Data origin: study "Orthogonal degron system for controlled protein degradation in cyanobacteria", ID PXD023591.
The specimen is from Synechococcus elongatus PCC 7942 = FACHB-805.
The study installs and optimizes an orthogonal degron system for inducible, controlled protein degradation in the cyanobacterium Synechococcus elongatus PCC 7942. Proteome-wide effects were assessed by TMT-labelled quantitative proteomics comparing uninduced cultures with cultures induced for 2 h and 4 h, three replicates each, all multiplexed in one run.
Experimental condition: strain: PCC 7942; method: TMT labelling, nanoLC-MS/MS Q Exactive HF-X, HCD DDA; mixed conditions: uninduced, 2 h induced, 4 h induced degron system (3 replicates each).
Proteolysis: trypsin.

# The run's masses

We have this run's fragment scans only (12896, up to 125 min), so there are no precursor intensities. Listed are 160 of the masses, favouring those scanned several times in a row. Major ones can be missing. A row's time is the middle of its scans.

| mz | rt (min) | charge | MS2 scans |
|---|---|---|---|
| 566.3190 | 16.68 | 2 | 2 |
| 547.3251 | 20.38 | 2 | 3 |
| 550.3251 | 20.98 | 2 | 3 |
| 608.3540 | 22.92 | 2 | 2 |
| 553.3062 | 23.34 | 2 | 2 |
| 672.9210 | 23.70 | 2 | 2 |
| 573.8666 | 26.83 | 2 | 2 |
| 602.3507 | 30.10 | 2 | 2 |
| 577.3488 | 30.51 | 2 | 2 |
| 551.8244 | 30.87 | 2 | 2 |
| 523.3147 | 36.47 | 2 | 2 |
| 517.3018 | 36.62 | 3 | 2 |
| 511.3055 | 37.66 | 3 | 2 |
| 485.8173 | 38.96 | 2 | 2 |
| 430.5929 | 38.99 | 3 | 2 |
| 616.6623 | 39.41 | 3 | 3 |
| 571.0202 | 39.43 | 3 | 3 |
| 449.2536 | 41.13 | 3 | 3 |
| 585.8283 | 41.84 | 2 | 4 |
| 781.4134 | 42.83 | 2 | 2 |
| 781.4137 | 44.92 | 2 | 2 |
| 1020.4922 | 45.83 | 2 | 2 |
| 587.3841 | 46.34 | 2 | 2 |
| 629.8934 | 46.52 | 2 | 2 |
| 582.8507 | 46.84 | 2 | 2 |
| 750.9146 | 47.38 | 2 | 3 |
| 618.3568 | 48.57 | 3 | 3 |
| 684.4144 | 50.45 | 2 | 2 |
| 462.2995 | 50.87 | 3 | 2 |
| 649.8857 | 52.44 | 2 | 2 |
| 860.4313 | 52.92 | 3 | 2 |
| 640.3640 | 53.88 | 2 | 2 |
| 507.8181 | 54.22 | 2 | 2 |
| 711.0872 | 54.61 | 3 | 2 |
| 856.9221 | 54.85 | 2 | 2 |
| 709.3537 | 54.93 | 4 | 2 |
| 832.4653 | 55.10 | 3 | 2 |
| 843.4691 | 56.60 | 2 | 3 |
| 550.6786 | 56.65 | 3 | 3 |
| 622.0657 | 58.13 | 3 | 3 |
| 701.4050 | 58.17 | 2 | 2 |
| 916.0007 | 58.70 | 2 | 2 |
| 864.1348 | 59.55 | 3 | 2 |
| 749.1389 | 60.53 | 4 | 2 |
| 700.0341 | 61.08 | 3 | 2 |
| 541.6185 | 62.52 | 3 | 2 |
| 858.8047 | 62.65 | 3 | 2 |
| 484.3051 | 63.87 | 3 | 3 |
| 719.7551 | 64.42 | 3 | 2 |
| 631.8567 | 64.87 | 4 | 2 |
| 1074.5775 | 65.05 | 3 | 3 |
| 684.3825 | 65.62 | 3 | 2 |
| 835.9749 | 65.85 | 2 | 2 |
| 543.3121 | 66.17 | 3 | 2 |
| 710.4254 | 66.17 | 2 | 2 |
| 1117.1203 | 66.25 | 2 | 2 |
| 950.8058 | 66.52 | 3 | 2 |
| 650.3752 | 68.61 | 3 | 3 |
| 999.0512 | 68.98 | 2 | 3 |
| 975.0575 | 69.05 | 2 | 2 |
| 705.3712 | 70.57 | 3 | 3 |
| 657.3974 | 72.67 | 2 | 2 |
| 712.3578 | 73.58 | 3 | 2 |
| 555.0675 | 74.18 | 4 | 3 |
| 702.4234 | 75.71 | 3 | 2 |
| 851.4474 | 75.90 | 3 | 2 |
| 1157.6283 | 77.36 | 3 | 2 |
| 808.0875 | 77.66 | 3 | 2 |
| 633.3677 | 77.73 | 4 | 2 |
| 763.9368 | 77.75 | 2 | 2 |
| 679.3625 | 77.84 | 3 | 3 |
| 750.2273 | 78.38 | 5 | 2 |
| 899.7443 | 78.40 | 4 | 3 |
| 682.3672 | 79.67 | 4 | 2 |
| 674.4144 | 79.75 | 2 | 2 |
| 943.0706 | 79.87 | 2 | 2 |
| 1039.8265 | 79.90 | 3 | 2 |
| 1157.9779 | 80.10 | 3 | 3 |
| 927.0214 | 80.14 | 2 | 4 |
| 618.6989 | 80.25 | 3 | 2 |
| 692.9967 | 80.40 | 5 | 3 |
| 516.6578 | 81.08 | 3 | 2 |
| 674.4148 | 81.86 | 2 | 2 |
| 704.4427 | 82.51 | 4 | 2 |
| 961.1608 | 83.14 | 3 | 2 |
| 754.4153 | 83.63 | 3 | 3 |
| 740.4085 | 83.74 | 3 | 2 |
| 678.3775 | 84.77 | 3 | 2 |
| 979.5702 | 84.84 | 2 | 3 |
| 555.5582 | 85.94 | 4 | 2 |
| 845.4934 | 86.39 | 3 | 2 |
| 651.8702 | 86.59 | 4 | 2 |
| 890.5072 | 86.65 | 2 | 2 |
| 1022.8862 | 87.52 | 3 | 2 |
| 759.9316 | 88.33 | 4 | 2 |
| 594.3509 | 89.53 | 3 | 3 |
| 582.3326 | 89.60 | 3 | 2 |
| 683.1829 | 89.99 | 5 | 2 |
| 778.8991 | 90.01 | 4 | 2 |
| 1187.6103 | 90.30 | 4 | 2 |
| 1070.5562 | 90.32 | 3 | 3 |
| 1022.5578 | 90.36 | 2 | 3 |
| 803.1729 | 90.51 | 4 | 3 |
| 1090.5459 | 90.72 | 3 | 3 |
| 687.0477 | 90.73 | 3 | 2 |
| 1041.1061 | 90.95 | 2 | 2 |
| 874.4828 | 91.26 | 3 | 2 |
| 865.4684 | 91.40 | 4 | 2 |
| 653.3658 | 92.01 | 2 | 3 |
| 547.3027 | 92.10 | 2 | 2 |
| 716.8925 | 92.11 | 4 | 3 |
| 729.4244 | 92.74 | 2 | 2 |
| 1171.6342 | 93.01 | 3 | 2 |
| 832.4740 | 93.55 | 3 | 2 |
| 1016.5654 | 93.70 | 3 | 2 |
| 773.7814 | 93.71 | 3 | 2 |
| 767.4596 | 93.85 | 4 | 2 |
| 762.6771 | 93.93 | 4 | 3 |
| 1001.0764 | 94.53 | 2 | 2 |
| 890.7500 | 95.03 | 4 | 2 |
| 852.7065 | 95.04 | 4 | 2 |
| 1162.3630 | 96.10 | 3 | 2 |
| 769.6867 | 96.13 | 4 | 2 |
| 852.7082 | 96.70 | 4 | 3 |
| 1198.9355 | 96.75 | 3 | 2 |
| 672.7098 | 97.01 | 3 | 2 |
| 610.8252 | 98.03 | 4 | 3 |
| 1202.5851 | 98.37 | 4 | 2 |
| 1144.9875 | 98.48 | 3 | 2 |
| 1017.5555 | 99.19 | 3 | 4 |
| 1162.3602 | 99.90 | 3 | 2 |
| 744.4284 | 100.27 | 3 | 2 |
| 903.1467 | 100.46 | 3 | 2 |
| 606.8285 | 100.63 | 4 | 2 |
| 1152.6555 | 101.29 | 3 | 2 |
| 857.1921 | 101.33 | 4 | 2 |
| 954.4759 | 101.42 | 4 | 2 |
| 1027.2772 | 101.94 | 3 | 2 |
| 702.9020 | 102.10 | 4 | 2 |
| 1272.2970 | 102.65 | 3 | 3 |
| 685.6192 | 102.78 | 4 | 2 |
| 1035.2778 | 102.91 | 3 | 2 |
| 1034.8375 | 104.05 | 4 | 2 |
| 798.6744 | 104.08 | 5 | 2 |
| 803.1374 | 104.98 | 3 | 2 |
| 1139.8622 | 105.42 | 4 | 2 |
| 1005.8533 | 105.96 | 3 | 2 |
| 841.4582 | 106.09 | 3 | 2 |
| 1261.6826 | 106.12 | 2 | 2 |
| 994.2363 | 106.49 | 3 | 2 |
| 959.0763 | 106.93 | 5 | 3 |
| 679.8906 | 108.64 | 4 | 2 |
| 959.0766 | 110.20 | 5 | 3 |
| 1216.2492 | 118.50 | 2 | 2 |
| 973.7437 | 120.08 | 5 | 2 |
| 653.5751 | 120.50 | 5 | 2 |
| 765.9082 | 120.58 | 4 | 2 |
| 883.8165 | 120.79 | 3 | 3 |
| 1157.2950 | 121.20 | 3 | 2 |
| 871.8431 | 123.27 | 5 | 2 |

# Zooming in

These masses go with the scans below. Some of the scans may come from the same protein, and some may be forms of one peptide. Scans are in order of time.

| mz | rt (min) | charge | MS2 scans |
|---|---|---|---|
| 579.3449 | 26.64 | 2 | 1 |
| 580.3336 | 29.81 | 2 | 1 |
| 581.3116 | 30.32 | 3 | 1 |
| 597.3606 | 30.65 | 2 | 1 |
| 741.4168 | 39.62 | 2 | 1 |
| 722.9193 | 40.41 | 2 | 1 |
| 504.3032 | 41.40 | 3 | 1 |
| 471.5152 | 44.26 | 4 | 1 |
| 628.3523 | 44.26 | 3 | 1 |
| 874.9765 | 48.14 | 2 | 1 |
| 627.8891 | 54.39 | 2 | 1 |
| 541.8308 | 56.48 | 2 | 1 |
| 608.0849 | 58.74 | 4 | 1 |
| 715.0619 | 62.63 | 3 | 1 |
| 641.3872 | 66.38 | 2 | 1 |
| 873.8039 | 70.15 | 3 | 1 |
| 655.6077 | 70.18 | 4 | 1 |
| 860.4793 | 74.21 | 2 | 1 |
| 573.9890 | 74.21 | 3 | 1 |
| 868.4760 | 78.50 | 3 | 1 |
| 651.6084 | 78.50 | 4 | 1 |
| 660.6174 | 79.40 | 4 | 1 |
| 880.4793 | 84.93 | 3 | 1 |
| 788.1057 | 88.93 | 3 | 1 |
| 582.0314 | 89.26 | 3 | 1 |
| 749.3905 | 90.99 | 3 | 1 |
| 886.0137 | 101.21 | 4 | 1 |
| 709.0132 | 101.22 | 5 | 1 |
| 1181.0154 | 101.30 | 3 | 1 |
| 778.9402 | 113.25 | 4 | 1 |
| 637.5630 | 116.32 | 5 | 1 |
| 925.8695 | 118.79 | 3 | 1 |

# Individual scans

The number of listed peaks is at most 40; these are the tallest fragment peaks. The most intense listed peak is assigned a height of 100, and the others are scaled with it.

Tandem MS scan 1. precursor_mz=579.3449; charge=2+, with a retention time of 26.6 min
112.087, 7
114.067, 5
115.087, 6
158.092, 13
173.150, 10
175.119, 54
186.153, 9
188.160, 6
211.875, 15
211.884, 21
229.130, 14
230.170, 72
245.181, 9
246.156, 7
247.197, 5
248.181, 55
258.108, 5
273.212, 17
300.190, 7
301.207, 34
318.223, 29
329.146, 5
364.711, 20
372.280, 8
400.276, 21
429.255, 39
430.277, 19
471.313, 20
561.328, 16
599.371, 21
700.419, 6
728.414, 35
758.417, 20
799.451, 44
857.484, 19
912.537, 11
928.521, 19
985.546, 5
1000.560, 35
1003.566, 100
Proposed peptide: (+229.16)-AVAQEAIAR
Match probability: 99%
Peak identities: 112.087 = Imm-R-NH3, 158.092 = y1-NH3, 175.119 = y1, 229.130 = y2-NH3, 230.170 = tag ion, 246.156 = y2, 258.108 = int QE, 273.212 = a1, 301.207 = b1, 329.146 = int AQE, 372.280 = a2, 400.276 = b2, 430.277 = y4, 471.313 = b3, 599.371 = b4, 700.419 = a5, 728.414 = b5, 758.417 = y7, 799.451 = b6, 857.484 = y8, 912.537 = b7

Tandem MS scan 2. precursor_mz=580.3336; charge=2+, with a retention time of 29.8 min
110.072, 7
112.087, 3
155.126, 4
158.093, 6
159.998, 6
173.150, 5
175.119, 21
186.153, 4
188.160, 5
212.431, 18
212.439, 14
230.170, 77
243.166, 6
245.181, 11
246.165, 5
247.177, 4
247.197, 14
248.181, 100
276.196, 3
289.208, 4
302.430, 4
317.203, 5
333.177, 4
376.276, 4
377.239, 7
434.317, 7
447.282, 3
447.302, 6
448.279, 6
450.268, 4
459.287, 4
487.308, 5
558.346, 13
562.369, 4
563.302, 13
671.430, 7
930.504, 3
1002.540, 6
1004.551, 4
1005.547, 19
Proposed peptide: (+229.16)-SVAAIAQDR
Match probability: 90%
Peak identities: 112.087 = Imm-R-NH3, 158.093 = y1-NH3, 175.119 = y1, 230.170 = tag ion, 289.208 = a1, 317.203 = b1, 487.308 = b3, 558.346 = b4, 671.430 = b5

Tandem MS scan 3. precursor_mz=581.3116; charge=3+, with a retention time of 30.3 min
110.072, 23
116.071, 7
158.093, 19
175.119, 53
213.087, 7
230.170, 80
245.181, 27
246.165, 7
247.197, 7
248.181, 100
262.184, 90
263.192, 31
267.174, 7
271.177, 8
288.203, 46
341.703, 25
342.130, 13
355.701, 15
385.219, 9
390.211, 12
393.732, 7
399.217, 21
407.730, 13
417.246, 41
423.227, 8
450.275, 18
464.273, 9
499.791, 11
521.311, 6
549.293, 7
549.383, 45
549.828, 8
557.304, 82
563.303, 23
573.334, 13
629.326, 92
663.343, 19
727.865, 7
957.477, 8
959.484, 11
Proposed peptide: (+229.16)-FRGHSLADPDELR
Match probability: 99%
Peak identities: 110.072 = Imm-H, 158.093 = y1-NH3, 175.119 = y1, 213.087 = int DP, 230.170 = tag ion, 267.174 = b2^2, 271.177 = y2-NH3, 288.203 = y2, 342.130 = int PDE, 355.701 = b4-NH3^2, 399.217 = b5-NH3^2, 407.730 = b5^2, 417.246 = y3, 464.273 = b6^2, 499.791 = b7^2, 557.304 = b8^2, 573.334 = b3-NH3, 629.326 = y5, 663.343 = b10^2, 727.865 = b11^2

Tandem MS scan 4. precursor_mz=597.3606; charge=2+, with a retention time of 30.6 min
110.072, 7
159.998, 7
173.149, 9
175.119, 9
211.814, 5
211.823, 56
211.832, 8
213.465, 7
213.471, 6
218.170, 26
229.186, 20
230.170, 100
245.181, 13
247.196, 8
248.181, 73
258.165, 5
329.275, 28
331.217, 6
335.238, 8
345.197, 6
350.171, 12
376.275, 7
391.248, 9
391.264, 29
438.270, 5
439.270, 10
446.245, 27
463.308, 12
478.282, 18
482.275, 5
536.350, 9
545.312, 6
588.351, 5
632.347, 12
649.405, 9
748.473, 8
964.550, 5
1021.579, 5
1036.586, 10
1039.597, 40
Proposed peptide: (+229.16)-TDVSVSK(+229.16)
Match probability: 90%
Peak identities: 230.170 = tag ion, 331.217 = b1, 376.275 = y1, 446.245 = b2, 463.308 = y2, 545.312 = b3, 588.351 = precursor-H2O^2, 632.347 = b4, 649.405 = y4, 748.473 = y5

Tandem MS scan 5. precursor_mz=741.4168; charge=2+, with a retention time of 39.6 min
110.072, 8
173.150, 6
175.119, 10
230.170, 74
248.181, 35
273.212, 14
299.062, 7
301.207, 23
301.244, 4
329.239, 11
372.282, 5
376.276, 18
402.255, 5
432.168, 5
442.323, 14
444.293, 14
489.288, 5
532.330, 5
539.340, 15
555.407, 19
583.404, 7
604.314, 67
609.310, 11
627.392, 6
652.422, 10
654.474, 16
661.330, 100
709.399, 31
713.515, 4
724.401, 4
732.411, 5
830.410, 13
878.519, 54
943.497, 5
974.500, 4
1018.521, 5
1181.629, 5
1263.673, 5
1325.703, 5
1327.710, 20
Proposed peptide: (+229.16)-ATSDPEIYK(+229.16)
Match probability: 99%
Peak identities: 230.170 = tag ion, 273.212 = a1, 301.207 = b1, 376.276 = y1, 402.255 = b2, 489.288 = b3, 539.340 = y2, 604.314 = b4, 652.422 = y3, 732.411 = precursor-H2O^2, 830.410 = b6, 878.519 = y5, 943.497 = b7, 1181.629 = y8

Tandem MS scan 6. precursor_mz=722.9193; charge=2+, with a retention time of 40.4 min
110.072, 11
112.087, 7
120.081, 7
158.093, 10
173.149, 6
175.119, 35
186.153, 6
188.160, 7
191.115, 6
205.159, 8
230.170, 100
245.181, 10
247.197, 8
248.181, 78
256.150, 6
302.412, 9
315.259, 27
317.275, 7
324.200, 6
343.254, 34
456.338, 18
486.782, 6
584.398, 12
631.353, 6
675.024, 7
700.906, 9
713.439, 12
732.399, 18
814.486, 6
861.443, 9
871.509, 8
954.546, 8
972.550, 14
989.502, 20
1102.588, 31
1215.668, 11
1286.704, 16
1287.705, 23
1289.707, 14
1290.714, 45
Proposed peptide: (+229.16)-LLQETGTVQAR
Match probability: 99%
Peak identities: 112.087 = Imm-R-NH3, 158.093 = y1-NH3, 175.119 = y1, 230.170 = tag ion, 315.259 = a1, 343.254 = b1, 456.338 = b2, 584.398 = b3, 631.353 = y6, 713.439 = b4, 732.399 = y7, 814.486 = b5, 861.443 = y8, 871.509 = b6, 954.546 = b7-H2O, 972.550 = b7, 989.502 = y9, 1102.588 = y10

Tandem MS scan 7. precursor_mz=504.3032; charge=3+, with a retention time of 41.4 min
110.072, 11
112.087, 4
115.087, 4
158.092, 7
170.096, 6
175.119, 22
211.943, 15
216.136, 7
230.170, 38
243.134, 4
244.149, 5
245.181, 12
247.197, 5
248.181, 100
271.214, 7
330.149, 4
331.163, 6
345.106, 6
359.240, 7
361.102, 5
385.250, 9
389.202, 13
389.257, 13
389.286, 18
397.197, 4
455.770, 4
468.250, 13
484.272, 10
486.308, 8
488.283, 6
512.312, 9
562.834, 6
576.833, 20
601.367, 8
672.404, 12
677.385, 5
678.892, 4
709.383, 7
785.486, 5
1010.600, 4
Proposed peptide: (+229.16)-DRPQLALEIAR
Match probability: 99%
Peak identities: 112.087 = Imm-R-NH3, 158.092 = y1-NH3, 175.119 = y1, 230.170 = tag ion, 359.240 = y3, 455.770 = b6^2, 484.272 = b2-NH3, 488.283 = y4, 512.312 = b7^2, 576.833 = b8^2, 601.367 = y5, 672.404 = y6, 709.383 = b4-NH3, 785.486 = y7, 1010.600 = y9

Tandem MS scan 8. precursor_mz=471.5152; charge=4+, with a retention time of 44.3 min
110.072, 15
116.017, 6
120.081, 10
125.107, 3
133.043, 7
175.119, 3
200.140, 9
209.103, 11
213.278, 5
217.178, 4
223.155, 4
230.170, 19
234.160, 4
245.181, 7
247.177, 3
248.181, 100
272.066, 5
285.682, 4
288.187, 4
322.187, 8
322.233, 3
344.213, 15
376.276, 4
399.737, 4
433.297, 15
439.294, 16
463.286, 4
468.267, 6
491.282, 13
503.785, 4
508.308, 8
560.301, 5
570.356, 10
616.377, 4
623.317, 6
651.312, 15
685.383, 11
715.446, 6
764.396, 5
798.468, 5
Proposed peptide: (+229.16)-NFC(+57.02)IIAHIDHGK(+229.16)
Match probability: 99%
Peak identities: 110.072 = Imm-H, 120.081 = Imm-F, 133.043 = Imm-C(cam), 230.170 = tag ion, 285.682 = y3^2, 322.187 = int IAH, 344.213 = b1, 376.276 = y1, 399.737 = y5^2, 433.297 = y2, 463.286 = a2, 468.267 = y6^2, 491.282 = b2, 503.785 = y7^2, 570.356 = y3, 623.317 = a3, 651.312 = b3, 685.383 = y4, 764.396 = b4, 798.468 = y5

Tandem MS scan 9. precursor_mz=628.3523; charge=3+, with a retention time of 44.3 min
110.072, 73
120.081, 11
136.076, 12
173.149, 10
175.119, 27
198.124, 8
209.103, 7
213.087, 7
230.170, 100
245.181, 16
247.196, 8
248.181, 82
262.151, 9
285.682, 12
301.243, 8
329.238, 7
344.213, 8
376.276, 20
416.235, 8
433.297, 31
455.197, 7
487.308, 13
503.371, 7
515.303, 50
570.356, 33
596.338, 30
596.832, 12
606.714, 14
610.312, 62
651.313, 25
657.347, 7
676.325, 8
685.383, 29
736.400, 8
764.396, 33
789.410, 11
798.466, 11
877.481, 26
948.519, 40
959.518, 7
The same neutral mass as scan 8, in a different charge state and at about the same time. The peaks in common include that scan's b3, b4, y1, y2, y3, y3^2, y4 and y5.
Proposed peptide: (+229.16)-NFC(+57.02)IIAHIDHGK(+229.16)
Match probability: 99%
Peak identities: 110.072 = Imm-H, 120.081 = Imm-F, 209.103 = int AH, 230.170 = tag ion, 285.682 = y3^2, 344.213 = b1, 376.276 = y1, 433.297 = y2, 570.356 = y3, 651.313 = b3, 657.347 = b9^2, 685.383 = y4, 736.400 = a4, 764.396 = b4, 798.466 = y5, 877.481 = b5, 948.519 = b6

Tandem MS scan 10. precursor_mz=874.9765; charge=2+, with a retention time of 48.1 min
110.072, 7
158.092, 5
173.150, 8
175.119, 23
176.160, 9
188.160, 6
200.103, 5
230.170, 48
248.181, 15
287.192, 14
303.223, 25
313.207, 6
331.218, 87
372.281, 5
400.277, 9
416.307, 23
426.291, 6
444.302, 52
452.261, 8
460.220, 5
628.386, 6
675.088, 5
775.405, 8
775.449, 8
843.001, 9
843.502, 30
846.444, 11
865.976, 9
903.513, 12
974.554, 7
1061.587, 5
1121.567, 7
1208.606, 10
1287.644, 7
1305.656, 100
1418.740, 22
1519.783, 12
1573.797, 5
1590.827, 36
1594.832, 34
Proposed peptide: (+229.16)-TLPSFQASQAQVSR
Match probability: 99%
Peak identities: 158.092 = y1-NH3, 175.119 = y1, 200.103 = int QA, 230.170 = tag ion, 303.223 = a1, 331.218 = b1, 416.307 = a2, 426.291 = b2-H2O, 444.302 = b2, 460.220 = int PSFQ, 628.386 = b4, 775.405 = y7, 775.449 = b5, 846.444 = y8, 865.976 = precursor-H2O^2, 903.513 = b6, 974.554 = b7, 1061.587 = b8, 1121.567 = y10, 1208.606 = y11, 1287.644 = y12-H2O, 1305.656 = y12, 1418.740 = y13

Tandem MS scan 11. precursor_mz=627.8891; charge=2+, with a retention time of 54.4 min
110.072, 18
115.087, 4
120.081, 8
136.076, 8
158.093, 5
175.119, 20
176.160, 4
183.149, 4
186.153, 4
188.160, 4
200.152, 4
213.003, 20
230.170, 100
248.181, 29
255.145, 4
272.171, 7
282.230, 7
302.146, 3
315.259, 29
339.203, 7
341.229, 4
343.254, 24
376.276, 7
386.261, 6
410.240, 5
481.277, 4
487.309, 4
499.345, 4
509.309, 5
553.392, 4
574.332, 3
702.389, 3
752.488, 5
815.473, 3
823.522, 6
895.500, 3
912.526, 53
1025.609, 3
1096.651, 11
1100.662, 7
Proposed peptide: (+229.16)-IPLQAAIGSR
Match probability: 99%
Peak identities: 158.093 = y1-NH3, 175.119 = y1, 230.170 = tag ion, 302.146 = y3-NH3, 315.259 = a1, 339.203 = int PLQ, 343.254 = b1, 410.240 = int PLQA, 481.277 = int PLQAA, 553.392 = b3, 574.332 = y6, 702.389 = y7, 752.488 = b5, 815.473 = y8, 823.522 = b6, 895.500 = y9-NH3, 912.526 = y9

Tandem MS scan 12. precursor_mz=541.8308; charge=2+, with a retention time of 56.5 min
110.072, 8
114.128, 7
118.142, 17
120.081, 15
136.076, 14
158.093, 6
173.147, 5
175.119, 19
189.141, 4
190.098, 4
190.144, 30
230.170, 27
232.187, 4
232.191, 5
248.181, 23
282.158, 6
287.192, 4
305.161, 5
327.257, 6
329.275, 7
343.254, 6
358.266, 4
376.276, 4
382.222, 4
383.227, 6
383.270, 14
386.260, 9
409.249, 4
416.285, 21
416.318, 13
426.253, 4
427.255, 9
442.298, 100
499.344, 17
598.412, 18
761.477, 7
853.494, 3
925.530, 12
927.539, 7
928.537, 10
Proposed peptide: (+229.16)-GVIVYFR
Match probability: 99%
Peak identities: 120.081 = Imm-F, 136.076 = Imm-Y, 158.093 = y1-NH3, 175.119 = y1, 230.170 = tag ion, 287.192 = b1, 305.161 = y2-NH3, 358.266 = a2, 386.260 = b2, 499.344 = b3, 598.412 = b4, 761.477 = b5

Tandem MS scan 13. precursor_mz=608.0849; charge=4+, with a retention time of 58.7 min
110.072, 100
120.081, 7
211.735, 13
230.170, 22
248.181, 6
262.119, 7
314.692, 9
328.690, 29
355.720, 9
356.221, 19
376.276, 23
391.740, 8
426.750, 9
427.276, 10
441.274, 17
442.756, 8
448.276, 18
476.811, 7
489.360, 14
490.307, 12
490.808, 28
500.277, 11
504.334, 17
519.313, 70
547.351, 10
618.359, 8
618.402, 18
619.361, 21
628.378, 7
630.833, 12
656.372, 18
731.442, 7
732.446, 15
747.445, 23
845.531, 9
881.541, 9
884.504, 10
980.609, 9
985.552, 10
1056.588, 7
Proposed peptide: (+229.16)-FAAHLTEFNLATHEELK(+229.16)
Match probability: 99%
Peak identities: 110.072 = Imm-H, 120.081 = Imm-F, 230.170 = tag ion, 262.119 = int FN, 328.690 = b4^2, 376.276 = y1, 426.750 = b6-H2O^2, 442.756 = y5^2, 448.276 = b2, 489.360 = y2, 500.277 = b7^2, 519.313 = b3, 618.402 = y3, 628.378 = a4, 630.833 = b9^2, 656.372 = b4, 747.445 = y4, 884.504 = y5, 985.552 = y6, 1056.588 = y7
Probably co-isolated: (+229.16)-RLPDAVVIIDQK(+229.16) [z=3] - 504.334 = y2, 619.361 = y3, 732.446 = y4, 845.531 = y5, 881.541 = b6, 980.609 = b7

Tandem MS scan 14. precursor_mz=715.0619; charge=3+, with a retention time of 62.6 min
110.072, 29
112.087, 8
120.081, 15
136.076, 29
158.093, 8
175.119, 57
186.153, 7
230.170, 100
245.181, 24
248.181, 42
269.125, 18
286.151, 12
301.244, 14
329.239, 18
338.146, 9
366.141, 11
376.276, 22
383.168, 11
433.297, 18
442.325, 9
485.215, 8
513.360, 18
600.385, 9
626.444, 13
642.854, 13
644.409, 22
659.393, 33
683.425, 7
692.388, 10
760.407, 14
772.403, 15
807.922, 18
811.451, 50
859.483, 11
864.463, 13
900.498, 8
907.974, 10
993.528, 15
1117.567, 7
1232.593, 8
Proposed peptide: (+229.16)-VIAIERDEEVC(+57.02)ALIQR
Match probability: 99%
Peak identities: 112.087 = Imm-R-NH3, 158.093 = y1-NH3, 175.119 = y1, 230.170 = tag ion, 286.151 = y2-NH3, 301.244 = a1, 329.239 = b1, 442.325 = b2, 513.360 = b3, 600.385 = y5, 626.444 = b4, 642.854 = b9^2, 692.388 = b10^2, 760.407 = y6, 772.403 = b11^2, 807.922 = b12^2, 859.483 = y7, 864.463 = b13^2, 907.974 = y15^2, 1117.567 = y9, 1232.593 = y10

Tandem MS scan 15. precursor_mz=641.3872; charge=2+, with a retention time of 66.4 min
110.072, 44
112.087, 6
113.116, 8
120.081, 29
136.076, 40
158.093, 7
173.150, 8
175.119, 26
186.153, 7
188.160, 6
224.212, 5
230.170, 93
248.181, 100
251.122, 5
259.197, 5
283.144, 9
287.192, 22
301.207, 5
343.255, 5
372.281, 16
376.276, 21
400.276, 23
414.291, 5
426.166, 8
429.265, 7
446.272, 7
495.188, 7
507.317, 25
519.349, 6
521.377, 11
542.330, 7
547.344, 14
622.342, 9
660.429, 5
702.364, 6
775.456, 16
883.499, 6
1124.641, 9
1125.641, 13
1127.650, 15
Proposed peptide: (+229.16)-GIFIDMK(+229.16)
Match probability: 99%
Peak identities: 120.081 = Imm-F, 230.170 = tag ion, 259.197 = a1, 287.192 = b1, 372.281 = a2, 376.276 = y1, 400.276 = b2, 507.317 = y2, 519.349 = a3, 547.344 = b3, 622.342 = y3, 660.429 = b4, 775.456 = b5

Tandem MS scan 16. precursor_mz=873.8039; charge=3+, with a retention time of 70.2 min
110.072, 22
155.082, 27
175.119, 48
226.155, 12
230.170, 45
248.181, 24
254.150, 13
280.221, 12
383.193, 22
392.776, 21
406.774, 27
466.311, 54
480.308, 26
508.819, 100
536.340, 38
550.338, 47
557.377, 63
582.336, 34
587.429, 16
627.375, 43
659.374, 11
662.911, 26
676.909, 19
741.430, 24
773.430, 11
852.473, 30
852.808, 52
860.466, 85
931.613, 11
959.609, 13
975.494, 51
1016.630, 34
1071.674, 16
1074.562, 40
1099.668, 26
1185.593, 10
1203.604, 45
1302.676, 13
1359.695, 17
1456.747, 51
Proposed peptide: (+229.16)-K(+229.16)GPAFGM(+15.99)PGVEVDGMDVLAVR
Match probability: 99%
Peak identities: 155.082 = int GP, 175.119 = y1, 230.170 = tag ion, 254.150 = int PGV, 383.193 = int PGVE, 406.774 = b4^2, 480.308 = b5^2, 508.819 = b6^2, 557.377 = y5, 582.336 = b7^2, 587.429 = b1, 659.374 = b9^2, 773.430 = b11^2, 852.473 = precursor-CH4SO^3, 852.808 = precursor-CH4SO^3 isotope, 860.466 = y8, 931.613 = a5, 959.609 = b5, 975.494 = y9, 1016.630 = b6, 1074.562 = y10, 1099.668 = b7-CH4SO, 1185.593 = y11-H2O, 1203.604 = y11, 1302.676 = y12, 1359.695 = y13, 1456.747 = y14

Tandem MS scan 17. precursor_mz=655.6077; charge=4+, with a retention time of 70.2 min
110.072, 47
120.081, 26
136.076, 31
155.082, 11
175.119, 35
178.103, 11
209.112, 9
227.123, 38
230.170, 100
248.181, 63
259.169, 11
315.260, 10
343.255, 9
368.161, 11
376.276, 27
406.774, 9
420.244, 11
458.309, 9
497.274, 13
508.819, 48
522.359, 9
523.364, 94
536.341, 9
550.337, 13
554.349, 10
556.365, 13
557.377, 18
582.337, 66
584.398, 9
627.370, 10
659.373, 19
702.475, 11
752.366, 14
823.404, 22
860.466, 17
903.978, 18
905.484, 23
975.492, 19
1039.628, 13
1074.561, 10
Same neutral mass as scan 16, at another charge and at about the same time. The peaks in common include that scan's b6^2, b7^2, b9^2, y1, y5, y8, y9 and y10.
Proposed peptide: (+229.16)-K(+229.16)GPAFGM(+15.99)PGVEVDGMDVLAVR
Match probability: 99%
Peak identities: 120.081 = Imm-F, 175.119 = y1, 230.170 = tag ion, 406.774 = b4^2, 458.309 = y4, 508.819 = b6^2, 557.377 = y5, 582.337 = b7^2, 659.373 = b9^2, 860.466 = y8, 975.492 = y9, 1074.561 = y10

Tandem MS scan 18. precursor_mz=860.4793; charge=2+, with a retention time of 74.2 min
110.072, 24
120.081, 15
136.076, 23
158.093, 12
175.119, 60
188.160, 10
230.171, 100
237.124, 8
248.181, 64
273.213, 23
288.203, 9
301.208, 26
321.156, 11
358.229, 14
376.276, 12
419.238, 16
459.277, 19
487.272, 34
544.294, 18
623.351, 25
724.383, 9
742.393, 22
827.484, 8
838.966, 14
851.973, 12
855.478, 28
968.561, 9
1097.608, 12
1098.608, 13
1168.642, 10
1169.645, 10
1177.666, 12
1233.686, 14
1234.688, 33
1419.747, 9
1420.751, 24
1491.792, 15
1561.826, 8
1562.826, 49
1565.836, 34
Proposed peptide: (+229.16)-AGEGPTLIEALTYR
Match probability: 99%
Peak identities: 136.076 = Imm-Y, 158.093 = y1-NH3, 175.119 = y1, 230.171 = tag ion, 273.213 = a1, 301.208 = b1, 321.156 = y2-NH3, 358.229 = b2, 459.277 = a3, 487.272 = b3, 544.294 = b4, 623.351 = y5, 724.383 = b6-H2O, 742.393 = b6, 827.484 = a7, 851.973 = precursor-NH3^2, 855.478 = b7, 968.561 = b8, 1097.608 = b9, 1098.608 = b9 isotope, 1168.642 = b10, 1169.645 = b10 isotope, 1233.686 = y11, 1419.747 = y13

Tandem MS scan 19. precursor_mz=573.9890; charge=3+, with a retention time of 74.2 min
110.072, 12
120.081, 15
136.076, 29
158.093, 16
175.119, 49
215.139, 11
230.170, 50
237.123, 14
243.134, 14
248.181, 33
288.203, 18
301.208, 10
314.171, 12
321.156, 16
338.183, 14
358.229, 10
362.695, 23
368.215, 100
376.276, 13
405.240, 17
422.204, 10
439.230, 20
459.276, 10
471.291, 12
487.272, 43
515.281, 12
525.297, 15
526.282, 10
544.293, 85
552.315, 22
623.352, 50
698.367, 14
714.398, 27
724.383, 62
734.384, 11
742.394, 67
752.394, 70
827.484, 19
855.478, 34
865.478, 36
Same neutral mass as scan 18, in a different charge state and at about the same time. Recurring here: that scan's b1, b2, b3, b4, b6, b7, y1 and y5.
Proposed peptide: (+229.16)-AGEGPTLIEALTYR
Match probability: 99%
Peak identities: 136.076 = Imm-Y, 158.093 = y1-NH3, 175.119 = y1, 215.139 = int TL, 230.170 = tag ion, 243.134 = int IE, 301.208 = b1, 314.171 = int IEA, 321.156 = y2-NH3, 338.183 = y2, 358.229 = b2, 422.204 = y3-NH3, 439.230 = y3, 459.276 = a3, 487.272 = b3, 526.282 = b4-H2O, 544.293 = b4, 552.315 = y4, 623.352 = y5, 714.398 = a6, 724.383 = b6-H2O, 734.384 = y6-H2O, 742.394 = b6, 752.394 = y6, 827.484 = a7, 855.478 = b7, 865.478 = y7

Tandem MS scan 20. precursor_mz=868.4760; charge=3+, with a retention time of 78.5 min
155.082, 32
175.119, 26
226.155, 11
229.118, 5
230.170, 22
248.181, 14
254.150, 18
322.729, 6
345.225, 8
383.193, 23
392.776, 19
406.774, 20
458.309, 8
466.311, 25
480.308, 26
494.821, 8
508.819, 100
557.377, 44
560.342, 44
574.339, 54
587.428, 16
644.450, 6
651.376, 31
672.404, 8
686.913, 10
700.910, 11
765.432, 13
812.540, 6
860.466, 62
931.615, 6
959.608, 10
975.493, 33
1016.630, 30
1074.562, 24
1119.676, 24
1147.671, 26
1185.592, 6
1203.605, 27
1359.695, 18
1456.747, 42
Relative to scan 16, this peptide measures about 15.98 Da lighter. Recurring here: that scan's y1, y5, y8, y9, y10, y11, y13 and y14. Moved by the same mass, divided by the ion's charge: that scan's b7^2 to 574.339, b9^2 to 651.376, b11^2 to 765.432.
Proposed peptide: (+229.16)-K(+229.16)GPAFGMPGVEVDGMDVLAVR
Match probability: 99%
Peak identities: 155.082 = int GP, 175.119 = y1, 229.118 = int VE, 230.170 = tag ion, 254.150 = int PGV, 322.729 = b2^2, 345.225 = y3, 383.193 = int PGVE, 406.774 = b4^2, 458.309 = y4, 480.308 = b5^2, 508.819 = b6^2, 557.377 = y5, 574.339 = b7^2, 587.428 = b1, 644.450 = b2, 651.376 = b9^2, 672.404 = y6, 700.910 = b10^2, 765.432 = b11^2, 812.540 = b4, 860.466 = y8, 931.615 = a5, 959.608 = b5, 975.493 = y9, 1016.630 = b6, 1074.562 = y10, 1119.676 = a7, 1147.671 = b7, 1185.592 = y11-H2O, 1203.605 = y11, 1359.695 = y13, 1456.747 = y14

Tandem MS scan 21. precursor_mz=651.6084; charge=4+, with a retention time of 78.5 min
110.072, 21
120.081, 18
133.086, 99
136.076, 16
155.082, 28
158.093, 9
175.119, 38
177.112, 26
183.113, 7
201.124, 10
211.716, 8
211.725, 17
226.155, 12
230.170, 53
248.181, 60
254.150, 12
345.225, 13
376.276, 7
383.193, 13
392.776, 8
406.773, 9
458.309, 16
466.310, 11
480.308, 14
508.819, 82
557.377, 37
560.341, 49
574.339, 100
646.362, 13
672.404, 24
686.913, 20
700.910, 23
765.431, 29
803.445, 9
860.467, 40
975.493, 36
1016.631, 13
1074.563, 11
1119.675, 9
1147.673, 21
Same neutral mass as scan 20, in a different charge state and at about the same time. Recurring here: that scan's y1, y3, y4, y5, y6, y8, y9 and y10.
Proposed peptide: (+229.16)-K(+229.16)GPAFGMPGVEVDGMDVLAVR
Match probability: 99%
Peak identities: 120.081 = Imm-F, 155.082 = int GP, 158.093 = y1-NH3, 175.119 = y1, 230.170 = tag ion, 254.150 = int PGV, 345.225 = y3, 383.193 = int PGVE, 406.773 = b4^2, 458.309 = y4, 480.308 = b5^2, 508.819 = b6^2, 557.377 = y5, 574.339 = b7^2, 672.404 = y6, 700.910 = b10^2, 765.431 = b11^2, 803.445 = y7, 860.467 = y8, 975.493 = y9, 1016.631 = b6, 1074.563 = y10, 1119.675 = a7, 1147.673 = b7

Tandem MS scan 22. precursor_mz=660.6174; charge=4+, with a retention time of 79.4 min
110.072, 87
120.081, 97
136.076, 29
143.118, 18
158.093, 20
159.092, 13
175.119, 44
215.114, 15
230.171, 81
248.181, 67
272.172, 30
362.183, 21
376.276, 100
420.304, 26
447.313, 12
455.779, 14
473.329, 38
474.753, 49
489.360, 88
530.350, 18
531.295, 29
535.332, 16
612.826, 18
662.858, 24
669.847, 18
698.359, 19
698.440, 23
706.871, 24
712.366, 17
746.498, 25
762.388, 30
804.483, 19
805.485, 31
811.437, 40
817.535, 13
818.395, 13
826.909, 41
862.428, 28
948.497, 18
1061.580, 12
Proposed peptide: (+229.16)-MFGFVHLYNGQEAVASGIIK(+229.16)
Match probability: 99%
Peak identities: 110.072 = Imm-H, 120.081 = Imm-F, 136.076 = Imm-Y, 230.171 = tag ion, 376.276 = y1, 474.753 = b6^2, 489.360 = y2, 531.295 = b7^2, 612.826 = b8^2, 669.847 = b9^2, 698.359 = b10^2, 712.366 = b4, 746.498 = y5, 762.388 = b11^2, 811.437 = b5, 817.535 = y6, 818.395 = b12-NH3^2, 826.909 = b12^2, 862.428 = b13^2, 948.497 = b6, 1061.580 = b7

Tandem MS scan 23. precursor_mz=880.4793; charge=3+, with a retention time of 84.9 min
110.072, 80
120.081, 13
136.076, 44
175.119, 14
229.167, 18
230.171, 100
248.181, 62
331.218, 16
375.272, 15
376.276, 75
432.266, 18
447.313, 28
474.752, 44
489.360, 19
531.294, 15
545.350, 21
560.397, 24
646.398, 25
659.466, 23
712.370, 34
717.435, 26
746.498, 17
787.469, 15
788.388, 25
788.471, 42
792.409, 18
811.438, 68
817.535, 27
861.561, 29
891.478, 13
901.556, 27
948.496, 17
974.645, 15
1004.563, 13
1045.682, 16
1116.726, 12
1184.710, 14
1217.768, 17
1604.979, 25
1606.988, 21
The same neutral mass as scan 22, in a different charge state, but 6 min later. Recurring here: scan 22's b5, b6, b6^2, b7^2, y1, y2, y5 and y6.
Proposed peptide: (+229.16)-MFGFVHLYNGQEAVASGIIK(+229.16)
Match probability: 90%
Peak identities: 110.072 = Imm-H, 120.081 = Imm-F, 136.076 = Imm-Y, 230.171 = tag ion, 376.276 = y1, 474.752 = b6^2, 489.360 = y2, 531.294 = b7^2, 659.466 = y4, 712.370 = b4, 746.498 = y5, 811.438 = b5, 817.535 = y6, 948.496 = b6

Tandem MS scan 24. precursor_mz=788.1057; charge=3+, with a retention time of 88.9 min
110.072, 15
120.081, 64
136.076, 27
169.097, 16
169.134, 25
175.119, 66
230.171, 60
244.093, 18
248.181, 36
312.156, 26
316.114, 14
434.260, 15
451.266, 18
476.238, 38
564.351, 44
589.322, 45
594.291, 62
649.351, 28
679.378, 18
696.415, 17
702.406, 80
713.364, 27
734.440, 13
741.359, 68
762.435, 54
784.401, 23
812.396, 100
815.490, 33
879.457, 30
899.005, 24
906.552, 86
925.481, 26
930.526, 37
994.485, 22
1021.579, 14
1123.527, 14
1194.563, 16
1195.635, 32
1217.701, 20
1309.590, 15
Proposed peptide: (+229.16)-MDILINSEPVDPLATIVHR
Match probability: 99%
Peak identities: 110.072 = Imm-H, 175.119 = y1, 230.171 = tag ion, 312.156 = int PVD, 476.238 = b2, 589.322 = b3, 696.415 = y6, 702.406 = b4, 815.490 = b5, 906.552 = y8, 1021.579 = y9, 1217.701 = y11
Probably co-isolated: (+229.16)-GFC(+57.02)FAIQDAEDAEDIYIR [z=3] - 434.260 = b2, 451.266 = y3, 564.351 = y4, 594.291 = b3, 679.378 = y5, 741.359 = b4, 812.396 = b5, 879.457 = y7, 925.481 = b6, 994.485 = y8, 1123.527 = y9, 1194.563 = y10, 1309.590 = y11

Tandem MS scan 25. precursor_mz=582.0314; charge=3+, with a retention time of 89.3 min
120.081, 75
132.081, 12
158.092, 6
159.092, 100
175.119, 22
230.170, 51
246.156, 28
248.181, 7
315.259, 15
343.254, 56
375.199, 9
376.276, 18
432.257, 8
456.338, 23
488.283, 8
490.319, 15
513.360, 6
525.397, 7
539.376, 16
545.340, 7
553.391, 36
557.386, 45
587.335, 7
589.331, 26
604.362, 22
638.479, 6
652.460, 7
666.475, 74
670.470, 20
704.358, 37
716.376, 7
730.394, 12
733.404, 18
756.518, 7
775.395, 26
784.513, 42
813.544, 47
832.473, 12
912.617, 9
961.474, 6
Proposed peptide: (+229.16)-LPILFVVENNK(+229.16)
Match probability: 99%
Peak identities: 120.081 = Imm-F, 230.170 = tag ion, 315.259 = a1, 343.254 = b1, 376.276 = y1, 490.319 = y2, 525.397 = a3, 553.391 = b3, 587.335 = y3-NH3, 604.362 = y3, 638.479 = a4, 666.475 = b4, 716.376 = y4-NH3, 733.404 = y4, 813.544 = b5, 832.473 = y5, 912.617 = b6
Probably co-isolated: (+229.16)-LLTLNWADTLEAR [z=3] - 175.119 = y1, 246.156 = y2, 375.199 = y3, 456.338 = b2, 488.283 = y4, 557.386 = b3, 589.331 = y5, 670.470 = b4, 704.358 = y6, 775.395 = y7, 784.513 = b5, 961.474 = y8

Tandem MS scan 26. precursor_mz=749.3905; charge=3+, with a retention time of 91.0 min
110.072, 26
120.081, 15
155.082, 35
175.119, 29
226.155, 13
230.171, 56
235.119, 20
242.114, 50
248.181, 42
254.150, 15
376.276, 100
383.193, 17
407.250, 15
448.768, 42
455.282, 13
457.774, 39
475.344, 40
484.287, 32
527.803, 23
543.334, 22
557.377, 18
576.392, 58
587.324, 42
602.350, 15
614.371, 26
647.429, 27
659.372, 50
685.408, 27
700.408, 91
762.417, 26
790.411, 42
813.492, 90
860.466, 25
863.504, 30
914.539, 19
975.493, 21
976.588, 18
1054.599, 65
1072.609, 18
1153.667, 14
Relative to scan 21, the neutral mass is about 357.25 Da lighter. Recurring here: that scan's y1, y5, y8 and y9. Moved by the same mass: scan 21's b6 to 659.372 (b5 here), b7 to 790.411 (b6 here).
Proposed peptide: (+229.16)-GPAFGMPGVEVDGMDVLAVR
Match probability: 90%
Peak identities: 120.081 = Imm-F, 175.119 = y1, 230.171 = tag ion, 455.282 = b3, 557.377 = y5, 602.350 = b4, 659.372 = b5, 762.417 = a6, 790.411 = b6, 860.466 = y8, 975.493 = y9
Probably co-isolated: (+229.16)-EVEIITASVVLDTATVK(+229.16) [z=3] - 376.276 = y1, 475.344 = y2, 576.392 = y3, 587.324 = b3, 647.429 = y4, 700.408 = b4, 813.492 = b5, 863.504 = y6, 914.539 = b6, 976.588 = y7, 1072.609 = b8

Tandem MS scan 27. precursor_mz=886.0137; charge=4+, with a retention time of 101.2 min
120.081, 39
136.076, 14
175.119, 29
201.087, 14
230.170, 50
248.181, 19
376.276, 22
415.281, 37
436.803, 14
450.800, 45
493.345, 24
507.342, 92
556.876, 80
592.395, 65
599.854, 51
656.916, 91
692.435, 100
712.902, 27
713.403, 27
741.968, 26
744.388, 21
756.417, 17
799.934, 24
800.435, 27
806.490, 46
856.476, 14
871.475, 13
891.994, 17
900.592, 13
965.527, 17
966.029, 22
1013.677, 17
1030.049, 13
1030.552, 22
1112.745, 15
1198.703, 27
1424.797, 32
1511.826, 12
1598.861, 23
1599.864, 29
Proposed peptide: (+229.16)-K(+229.16)IEALVAEAVEFAISSPEPK(+229.16)PEELTR
Match probability: 99%
Peak identities: 120.081 = Imm-F, 175.119 = y1, 201.087 = int EA, 230.170 = tag ion, 415.281 = b3^2, 450.800 = b4^2, 507.342 = b5^2, 556.876 = b6^2, 592.395 = b7^2, 599.854 = y8^2, 656.916 = b8^2, 692.435 = b9^2, 712.902 = y10^2, 713.403 = int K(+229.16)PEE, 741.968 = b10^2, 744.388 = y6, 756.417 = y11^2, 799.934 = y12^2, 800.435 = y12^2 isotope, 806.490 = b11^2, 856.476 = y13^2, 891.994 = y14^2, 900.592 = b4, 965.527 = y15^2, 966.029 = y15^2 isotope, 1013.677 = b5, 1030.049 = y16^2, 1030.552 = y16^2 isotope, 1112.745 = b6, 1198.703 = y8, 1424.797 = y10, 1511.826 = y11, 1598.861 = y12, 1599.864 = y12 isotope

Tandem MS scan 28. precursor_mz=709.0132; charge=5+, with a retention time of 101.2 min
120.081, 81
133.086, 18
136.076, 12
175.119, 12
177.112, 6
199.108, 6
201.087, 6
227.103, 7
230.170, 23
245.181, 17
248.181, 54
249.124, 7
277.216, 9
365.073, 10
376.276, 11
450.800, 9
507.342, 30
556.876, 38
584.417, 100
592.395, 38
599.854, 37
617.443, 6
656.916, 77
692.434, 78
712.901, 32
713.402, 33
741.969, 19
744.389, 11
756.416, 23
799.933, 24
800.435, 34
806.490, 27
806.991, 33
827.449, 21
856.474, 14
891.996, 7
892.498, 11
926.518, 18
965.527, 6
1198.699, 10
The same neutral mass as scan 27, at another charge and at about the same time. Recurring here: scan 27's y8, y8^2, y10^2, y11^2, y12^2, y13^2, y14^2 and y15^2.
Proposed peptide: (+229.16)-K(+229.16)IEALVAEAVEFAISSPEPK(+229.16)PEELTR
Match probability: 99%
Peak identities: 120.081 = Imm-F, 175.119 = y1, 199.108 = int PE-CO, 201.087 = int EA, 227.103 = int PE, 230.170 = tag ion, 450.800 = b4^2, 507.342 = b5^2, 556.876 = b6^2, 592.395 = b7^2, 599.854 = y8^2, 656.916 = b8^2, 692.434 = b9^2, 712.901 = y10^2, 713.402 = int K(+229.16)PEE, 741.969 = b10^2, 744.389 = y6, 756.416 = y11^2, 799.933 = y12^2, 800.435 = y12^2 isotope, 806.490 = b11^2, 806.991 = b11^2 isotope, 856.474 = y13^2, 891.996 = y14^2, 892.498 = y14^2 isotope, 965.527 = y15^2, 1198.699 = y8

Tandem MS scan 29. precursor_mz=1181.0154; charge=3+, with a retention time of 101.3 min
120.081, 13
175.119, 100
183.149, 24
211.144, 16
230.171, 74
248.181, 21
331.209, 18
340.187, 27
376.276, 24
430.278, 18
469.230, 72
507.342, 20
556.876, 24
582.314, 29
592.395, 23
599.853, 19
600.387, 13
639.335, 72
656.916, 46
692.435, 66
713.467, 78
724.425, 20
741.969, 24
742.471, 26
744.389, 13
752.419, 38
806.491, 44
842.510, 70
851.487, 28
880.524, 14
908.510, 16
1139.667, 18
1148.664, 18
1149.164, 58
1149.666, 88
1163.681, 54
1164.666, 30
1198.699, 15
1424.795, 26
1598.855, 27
Same neutral mass as scan 27, in a different charge state and at about the same time. Recurring here: scan 27's b10^2, b11^2, y1, y6, y8, y8^2, y10 and y12.
Proposed peptide: (+229.16)-K(+229.16)IEALVAEAVEFAISSPEPK(+229.16)PEELTR
Match probability: 90%
Peak identities: 120.081 = Imm-F, 175.119 = y1, 230.171 = tag ion, 469.230 = int PEEL, 507.342 = b5^2, 556.876 = b6^2, 592.395 = b7^2, 599.853 = y8^2, 656.916 = b8^2, 692.435 = b9^2, 741.969 = b10^2, 742.471 = b10^2 isotope, 744.389 = y6, 806.491 = b11^2, 1198.699 = y8, 1424.795 = y10, 1598.855 = y12

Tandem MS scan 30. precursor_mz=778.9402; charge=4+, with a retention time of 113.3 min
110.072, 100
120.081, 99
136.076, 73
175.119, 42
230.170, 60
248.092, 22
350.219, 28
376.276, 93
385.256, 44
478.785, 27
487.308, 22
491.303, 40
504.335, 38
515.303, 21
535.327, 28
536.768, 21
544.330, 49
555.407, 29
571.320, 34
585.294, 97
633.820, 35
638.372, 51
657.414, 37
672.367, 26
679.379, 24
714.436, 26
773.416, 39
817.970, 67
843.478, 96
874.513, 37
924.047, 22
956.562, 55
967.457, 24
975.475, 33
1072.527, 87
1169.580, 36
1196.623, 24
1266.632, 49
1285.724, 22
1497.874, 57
Proposed peptide: (+229.16)-SGIGIGEILESIVHLVPPPSDTTGEPLR
Match probability: 90%
Peak identities: 110.072 = Imm-H, 175.119 = y1, 230.170 = tag ion, 350.219 = int IVH, 385.256 = y3, 487.308 = b3, 536.768 = y10^2, 544.330 = b4, 571.320 = y5, 585.294 = y11^2, 633.820 = y12^2, 657.414 = b5, 672.367 = y6, 714.436 = b6, 773.416 = y7, 817.970 = b14^2, 843.478 = b7, 874.513 = b15^2, 924.047 = b16^2, 956.562 = b8, 975.475 = y9, 1072.527 = y10, 1169.580 = y11, 1266.632 = y12, 1285.724 = b11, 1497.874 = b13

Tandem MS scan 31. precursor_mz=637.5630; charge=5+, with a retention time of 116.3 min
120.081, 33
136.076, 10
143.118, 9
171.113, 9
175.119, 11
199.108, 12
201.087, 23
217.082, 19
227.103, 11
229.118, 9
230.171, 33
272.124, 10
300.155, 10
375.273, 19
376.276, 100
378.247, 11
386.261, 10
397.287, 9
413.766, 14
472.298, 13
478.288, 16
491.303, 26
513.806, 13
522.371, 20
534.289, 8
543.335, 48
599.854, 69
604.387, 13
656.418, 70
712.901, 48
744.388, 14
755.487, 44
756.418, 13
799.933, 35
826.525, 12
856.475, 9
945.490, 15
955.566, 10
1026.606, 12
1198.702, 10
Against scan 29, the neutral mass is about 357.25 Da lighter. The peaks in common include that scan's y1, y6, y8 and y8^2.
Proposed peptide: (+229.16)-IEALVAEAVEFAISSPEPK(+229.16)PEELTR
Match probability: 90%
Peak identities: 120.081 = Imm-F, 143.118 = int VA-CO, 171.113 = int VA, 175.119 = y1, 199.108 = int PE-CO, 201.087 = int EA, 227.103 = int PE, 229.118 = int VE, 230.171 = tag ion, 272.124 = int AEA, 300.155 = int VAE, 472.298 = b2, 543.335 = b3, 599.854 = y8^2, 656.418 = b4, 712.901 = y10^2, 744.388 = y6, 755.487 = b5, 756.418 = y11^2, 799.933 = y12^2, 826.525 = b6, 856.475 = y13^2, 955.566 = b7, 1026.606 = b8, 1198.702 = y8

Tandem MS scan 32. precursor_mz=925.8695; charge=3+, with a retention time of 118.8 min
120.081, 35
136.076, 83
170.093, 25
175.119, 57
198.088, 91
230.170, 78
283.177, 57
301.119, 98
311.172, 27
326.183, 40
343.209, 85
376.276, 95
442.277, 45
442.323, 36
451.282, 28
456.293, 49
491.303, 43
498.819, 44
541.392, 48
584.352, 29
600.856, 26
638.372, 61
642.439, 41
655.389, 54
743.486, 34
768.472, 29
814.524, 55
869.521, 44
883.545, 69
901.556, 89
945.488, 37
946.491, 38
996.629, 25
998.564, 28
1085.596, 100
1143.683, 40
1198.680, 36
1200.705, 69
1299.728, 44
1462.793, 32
Proposed peptide: (+229.16)-LVVTTASLEGLYTISETLAQLPAR
Match probability: 90%
Peak identities: 136.076 = Imm-Y, 175.119 = y1, 230.170 = tag ion, 326.183 = y3-NH3, 343.209 = y3, 442.323 = b2, 456.293 = y4, 541.392 = b3, 584.352 = y5, 642.439 = b4, 655.389 = y6, 743.486 = b5, 768.472 = y7, 814.524 = b6, 869.521 = y8, 883.545 = b7-H2O, 901.556 = b7, 996.629 = b8-H2O, 998.564 = y9, 1085.596 = y10, 1143.683 = b9, 1198.680 = y11, 1200.705 = b10, 1299.728 = y12, 1462.793 = y13

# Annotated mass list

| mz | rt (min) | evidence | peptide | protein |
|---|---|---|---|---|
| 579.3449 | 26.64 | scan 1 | (+229.16)-AVAQEAIAR | pdhA |
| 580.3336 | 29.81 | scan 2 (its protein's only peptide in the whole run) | (+229.16)-SVAAIAQDR | Trk system potassium uptake protein TrkA (Q31NS4) (rests on one peptide) |
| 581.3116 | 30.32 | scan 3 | (+229.16)-FRGHSLADPDELR | pdhA |
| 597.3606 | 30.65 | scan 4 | (+229.16)-TDVSVSK(+229.16) | lepA |
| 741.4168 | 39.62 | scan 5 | (+229.16)-ATSDPEIYK(+229.16) | pdhA |
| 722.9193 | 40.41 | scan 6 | (+229.16)-LLQETGTVQAR | lepA |
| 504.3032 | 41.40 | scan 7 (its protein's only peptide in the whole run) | (+229.16)-DRPQLALEIAR | Probable glycosyl transferase (Q31LF8) (rests on one peptide) |
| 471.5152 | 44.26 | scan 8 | (+229.16)-NFC(+57.02)IIAHIDHGK(+229.16) | lepA |
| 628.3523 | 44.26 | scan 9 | (+229.16)-NFC(+57.02)IIAHIDHGK(+229.16) | lepA |
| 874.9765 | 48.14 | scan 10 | (+229.16)-TLPSFQASQAQVSR | pdhA |
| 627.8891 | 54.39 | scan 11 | (+229.16)-IPLQAAIGSR | lepA |
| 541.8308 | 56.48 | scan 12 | (+229.16)-GVIVYFR | lepA |
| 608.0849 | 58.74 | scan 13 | (+229.16)-FAAHLTEFNLATHEELK(+229.16) | pdhA |
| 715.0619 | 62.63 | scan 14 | (+229.16)-VIAIERDEEVC(+57.02)ALIQR | Precorrin decarbocylase (Q31QD1) |
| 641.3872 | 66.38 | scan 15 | (+229.16)-GIFIDMK(+229.16) | lepA |
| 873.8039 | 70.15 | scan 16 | (+229.16)-K(+229.16)GPAFGM(+15.99)PGVEVDGMDVLAVR | pdhA |
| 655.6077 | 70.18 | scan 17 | (+229.16)-K(+229.16)GPAFGM(+15.99)PGVEVDGMDVLAVR | pdhA |
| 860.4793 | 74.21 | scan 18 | (+229.16)-AGEGPTLIEALTYR | pdhA |
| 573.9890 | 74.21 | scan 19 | (+229.16)-AGEGPTLIEALTYR | pdhA |
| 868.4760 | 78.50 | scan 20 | (+229.16)-K(+229.16)GPAFGMPGVEVDGMDVLAVR | pdhA |
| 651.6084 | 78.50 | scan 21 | (+229.16)-K(+229.16)GPAFGMPGVEVDGMDVLAVR | pdhA |
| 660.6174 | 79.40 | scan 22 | (+229.16)-MFGFVHLYNGQEAVASGIIK(+229.16) | pdhA |
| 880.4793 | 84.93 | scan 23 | (+229.16)-MFGFVHLYNGQEAVASGIIK(+229.16) | pdhA |
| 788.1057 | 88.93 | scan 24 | (+229.16)-MDILINSEPVDPLATIVHR | lepA |
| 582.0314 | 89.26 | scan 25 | (+229.16)-LPILFVVENNK(+229.16) | pdhA |
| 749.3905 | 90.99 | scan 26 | (+229.16)-GPAFGMPGVEVDGMDVLAVR | pdhA |
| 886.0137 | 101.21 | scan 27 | (+229.16)-K(+229.16)IEALVAEAVEFAISSPEPK(+229.16)PEELTR | pdhA |
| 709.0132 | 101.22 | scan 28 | (+229.16)-K(+229.16)IEALVAEAVEFAISSPEPK(+229.16)PEELTR | pdhA |
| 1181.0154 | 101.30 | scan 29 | (+229.16)-K(+229.16)IEALVAEAVEFAISSPEPK(+229.16)PEELTR | pdhA |
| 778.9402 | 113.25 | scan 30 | (+229.16)-SGIGIGEILESIVHLVPPPSDTTGEPLR | lepA |
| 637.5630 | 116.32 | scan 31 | (+229.16)-IEALVAEAVEFAISSPEPK(+229.16)PEELTR | pdhA |
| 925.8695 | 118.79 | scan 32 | (+229.16)-LVVTTASLEGLYTISETLAQLPAR | Precorrin decarbocylase (Q31QD1) |

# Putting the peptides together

- Scans 1, 3, 5, 10, 13, 16, 17, 18, 19, 20, 21, 22, 23, 25, 26, 27, 28, 29 and 31: 12 peptides of Pyruvate dehydrogenase E1 component subunit alpha (pdhA, Q31LU5). These scans cover residues 6-19, 48-67, 186-196, 206-244, 247-273, 290-306 and 311-336 of its 342 residues.
- Scans 4, 6, 8, 9, 11, 12, 15, 24 and 30: 8 peptides of Elongation factor 4 (lepA, Q31R08). These scans cover residues 2-8, 11-22, 29-39, 170-197, 210-216, 432-438, 489-507 and 532-541 of its 604 residues.
- Scans 14 and 32: 2 peptides of Precorrin decarbocylase (Synpcc7942_0706, Q31QD1). These scans cover residues 74-89 and 145-168 of its 204 residues.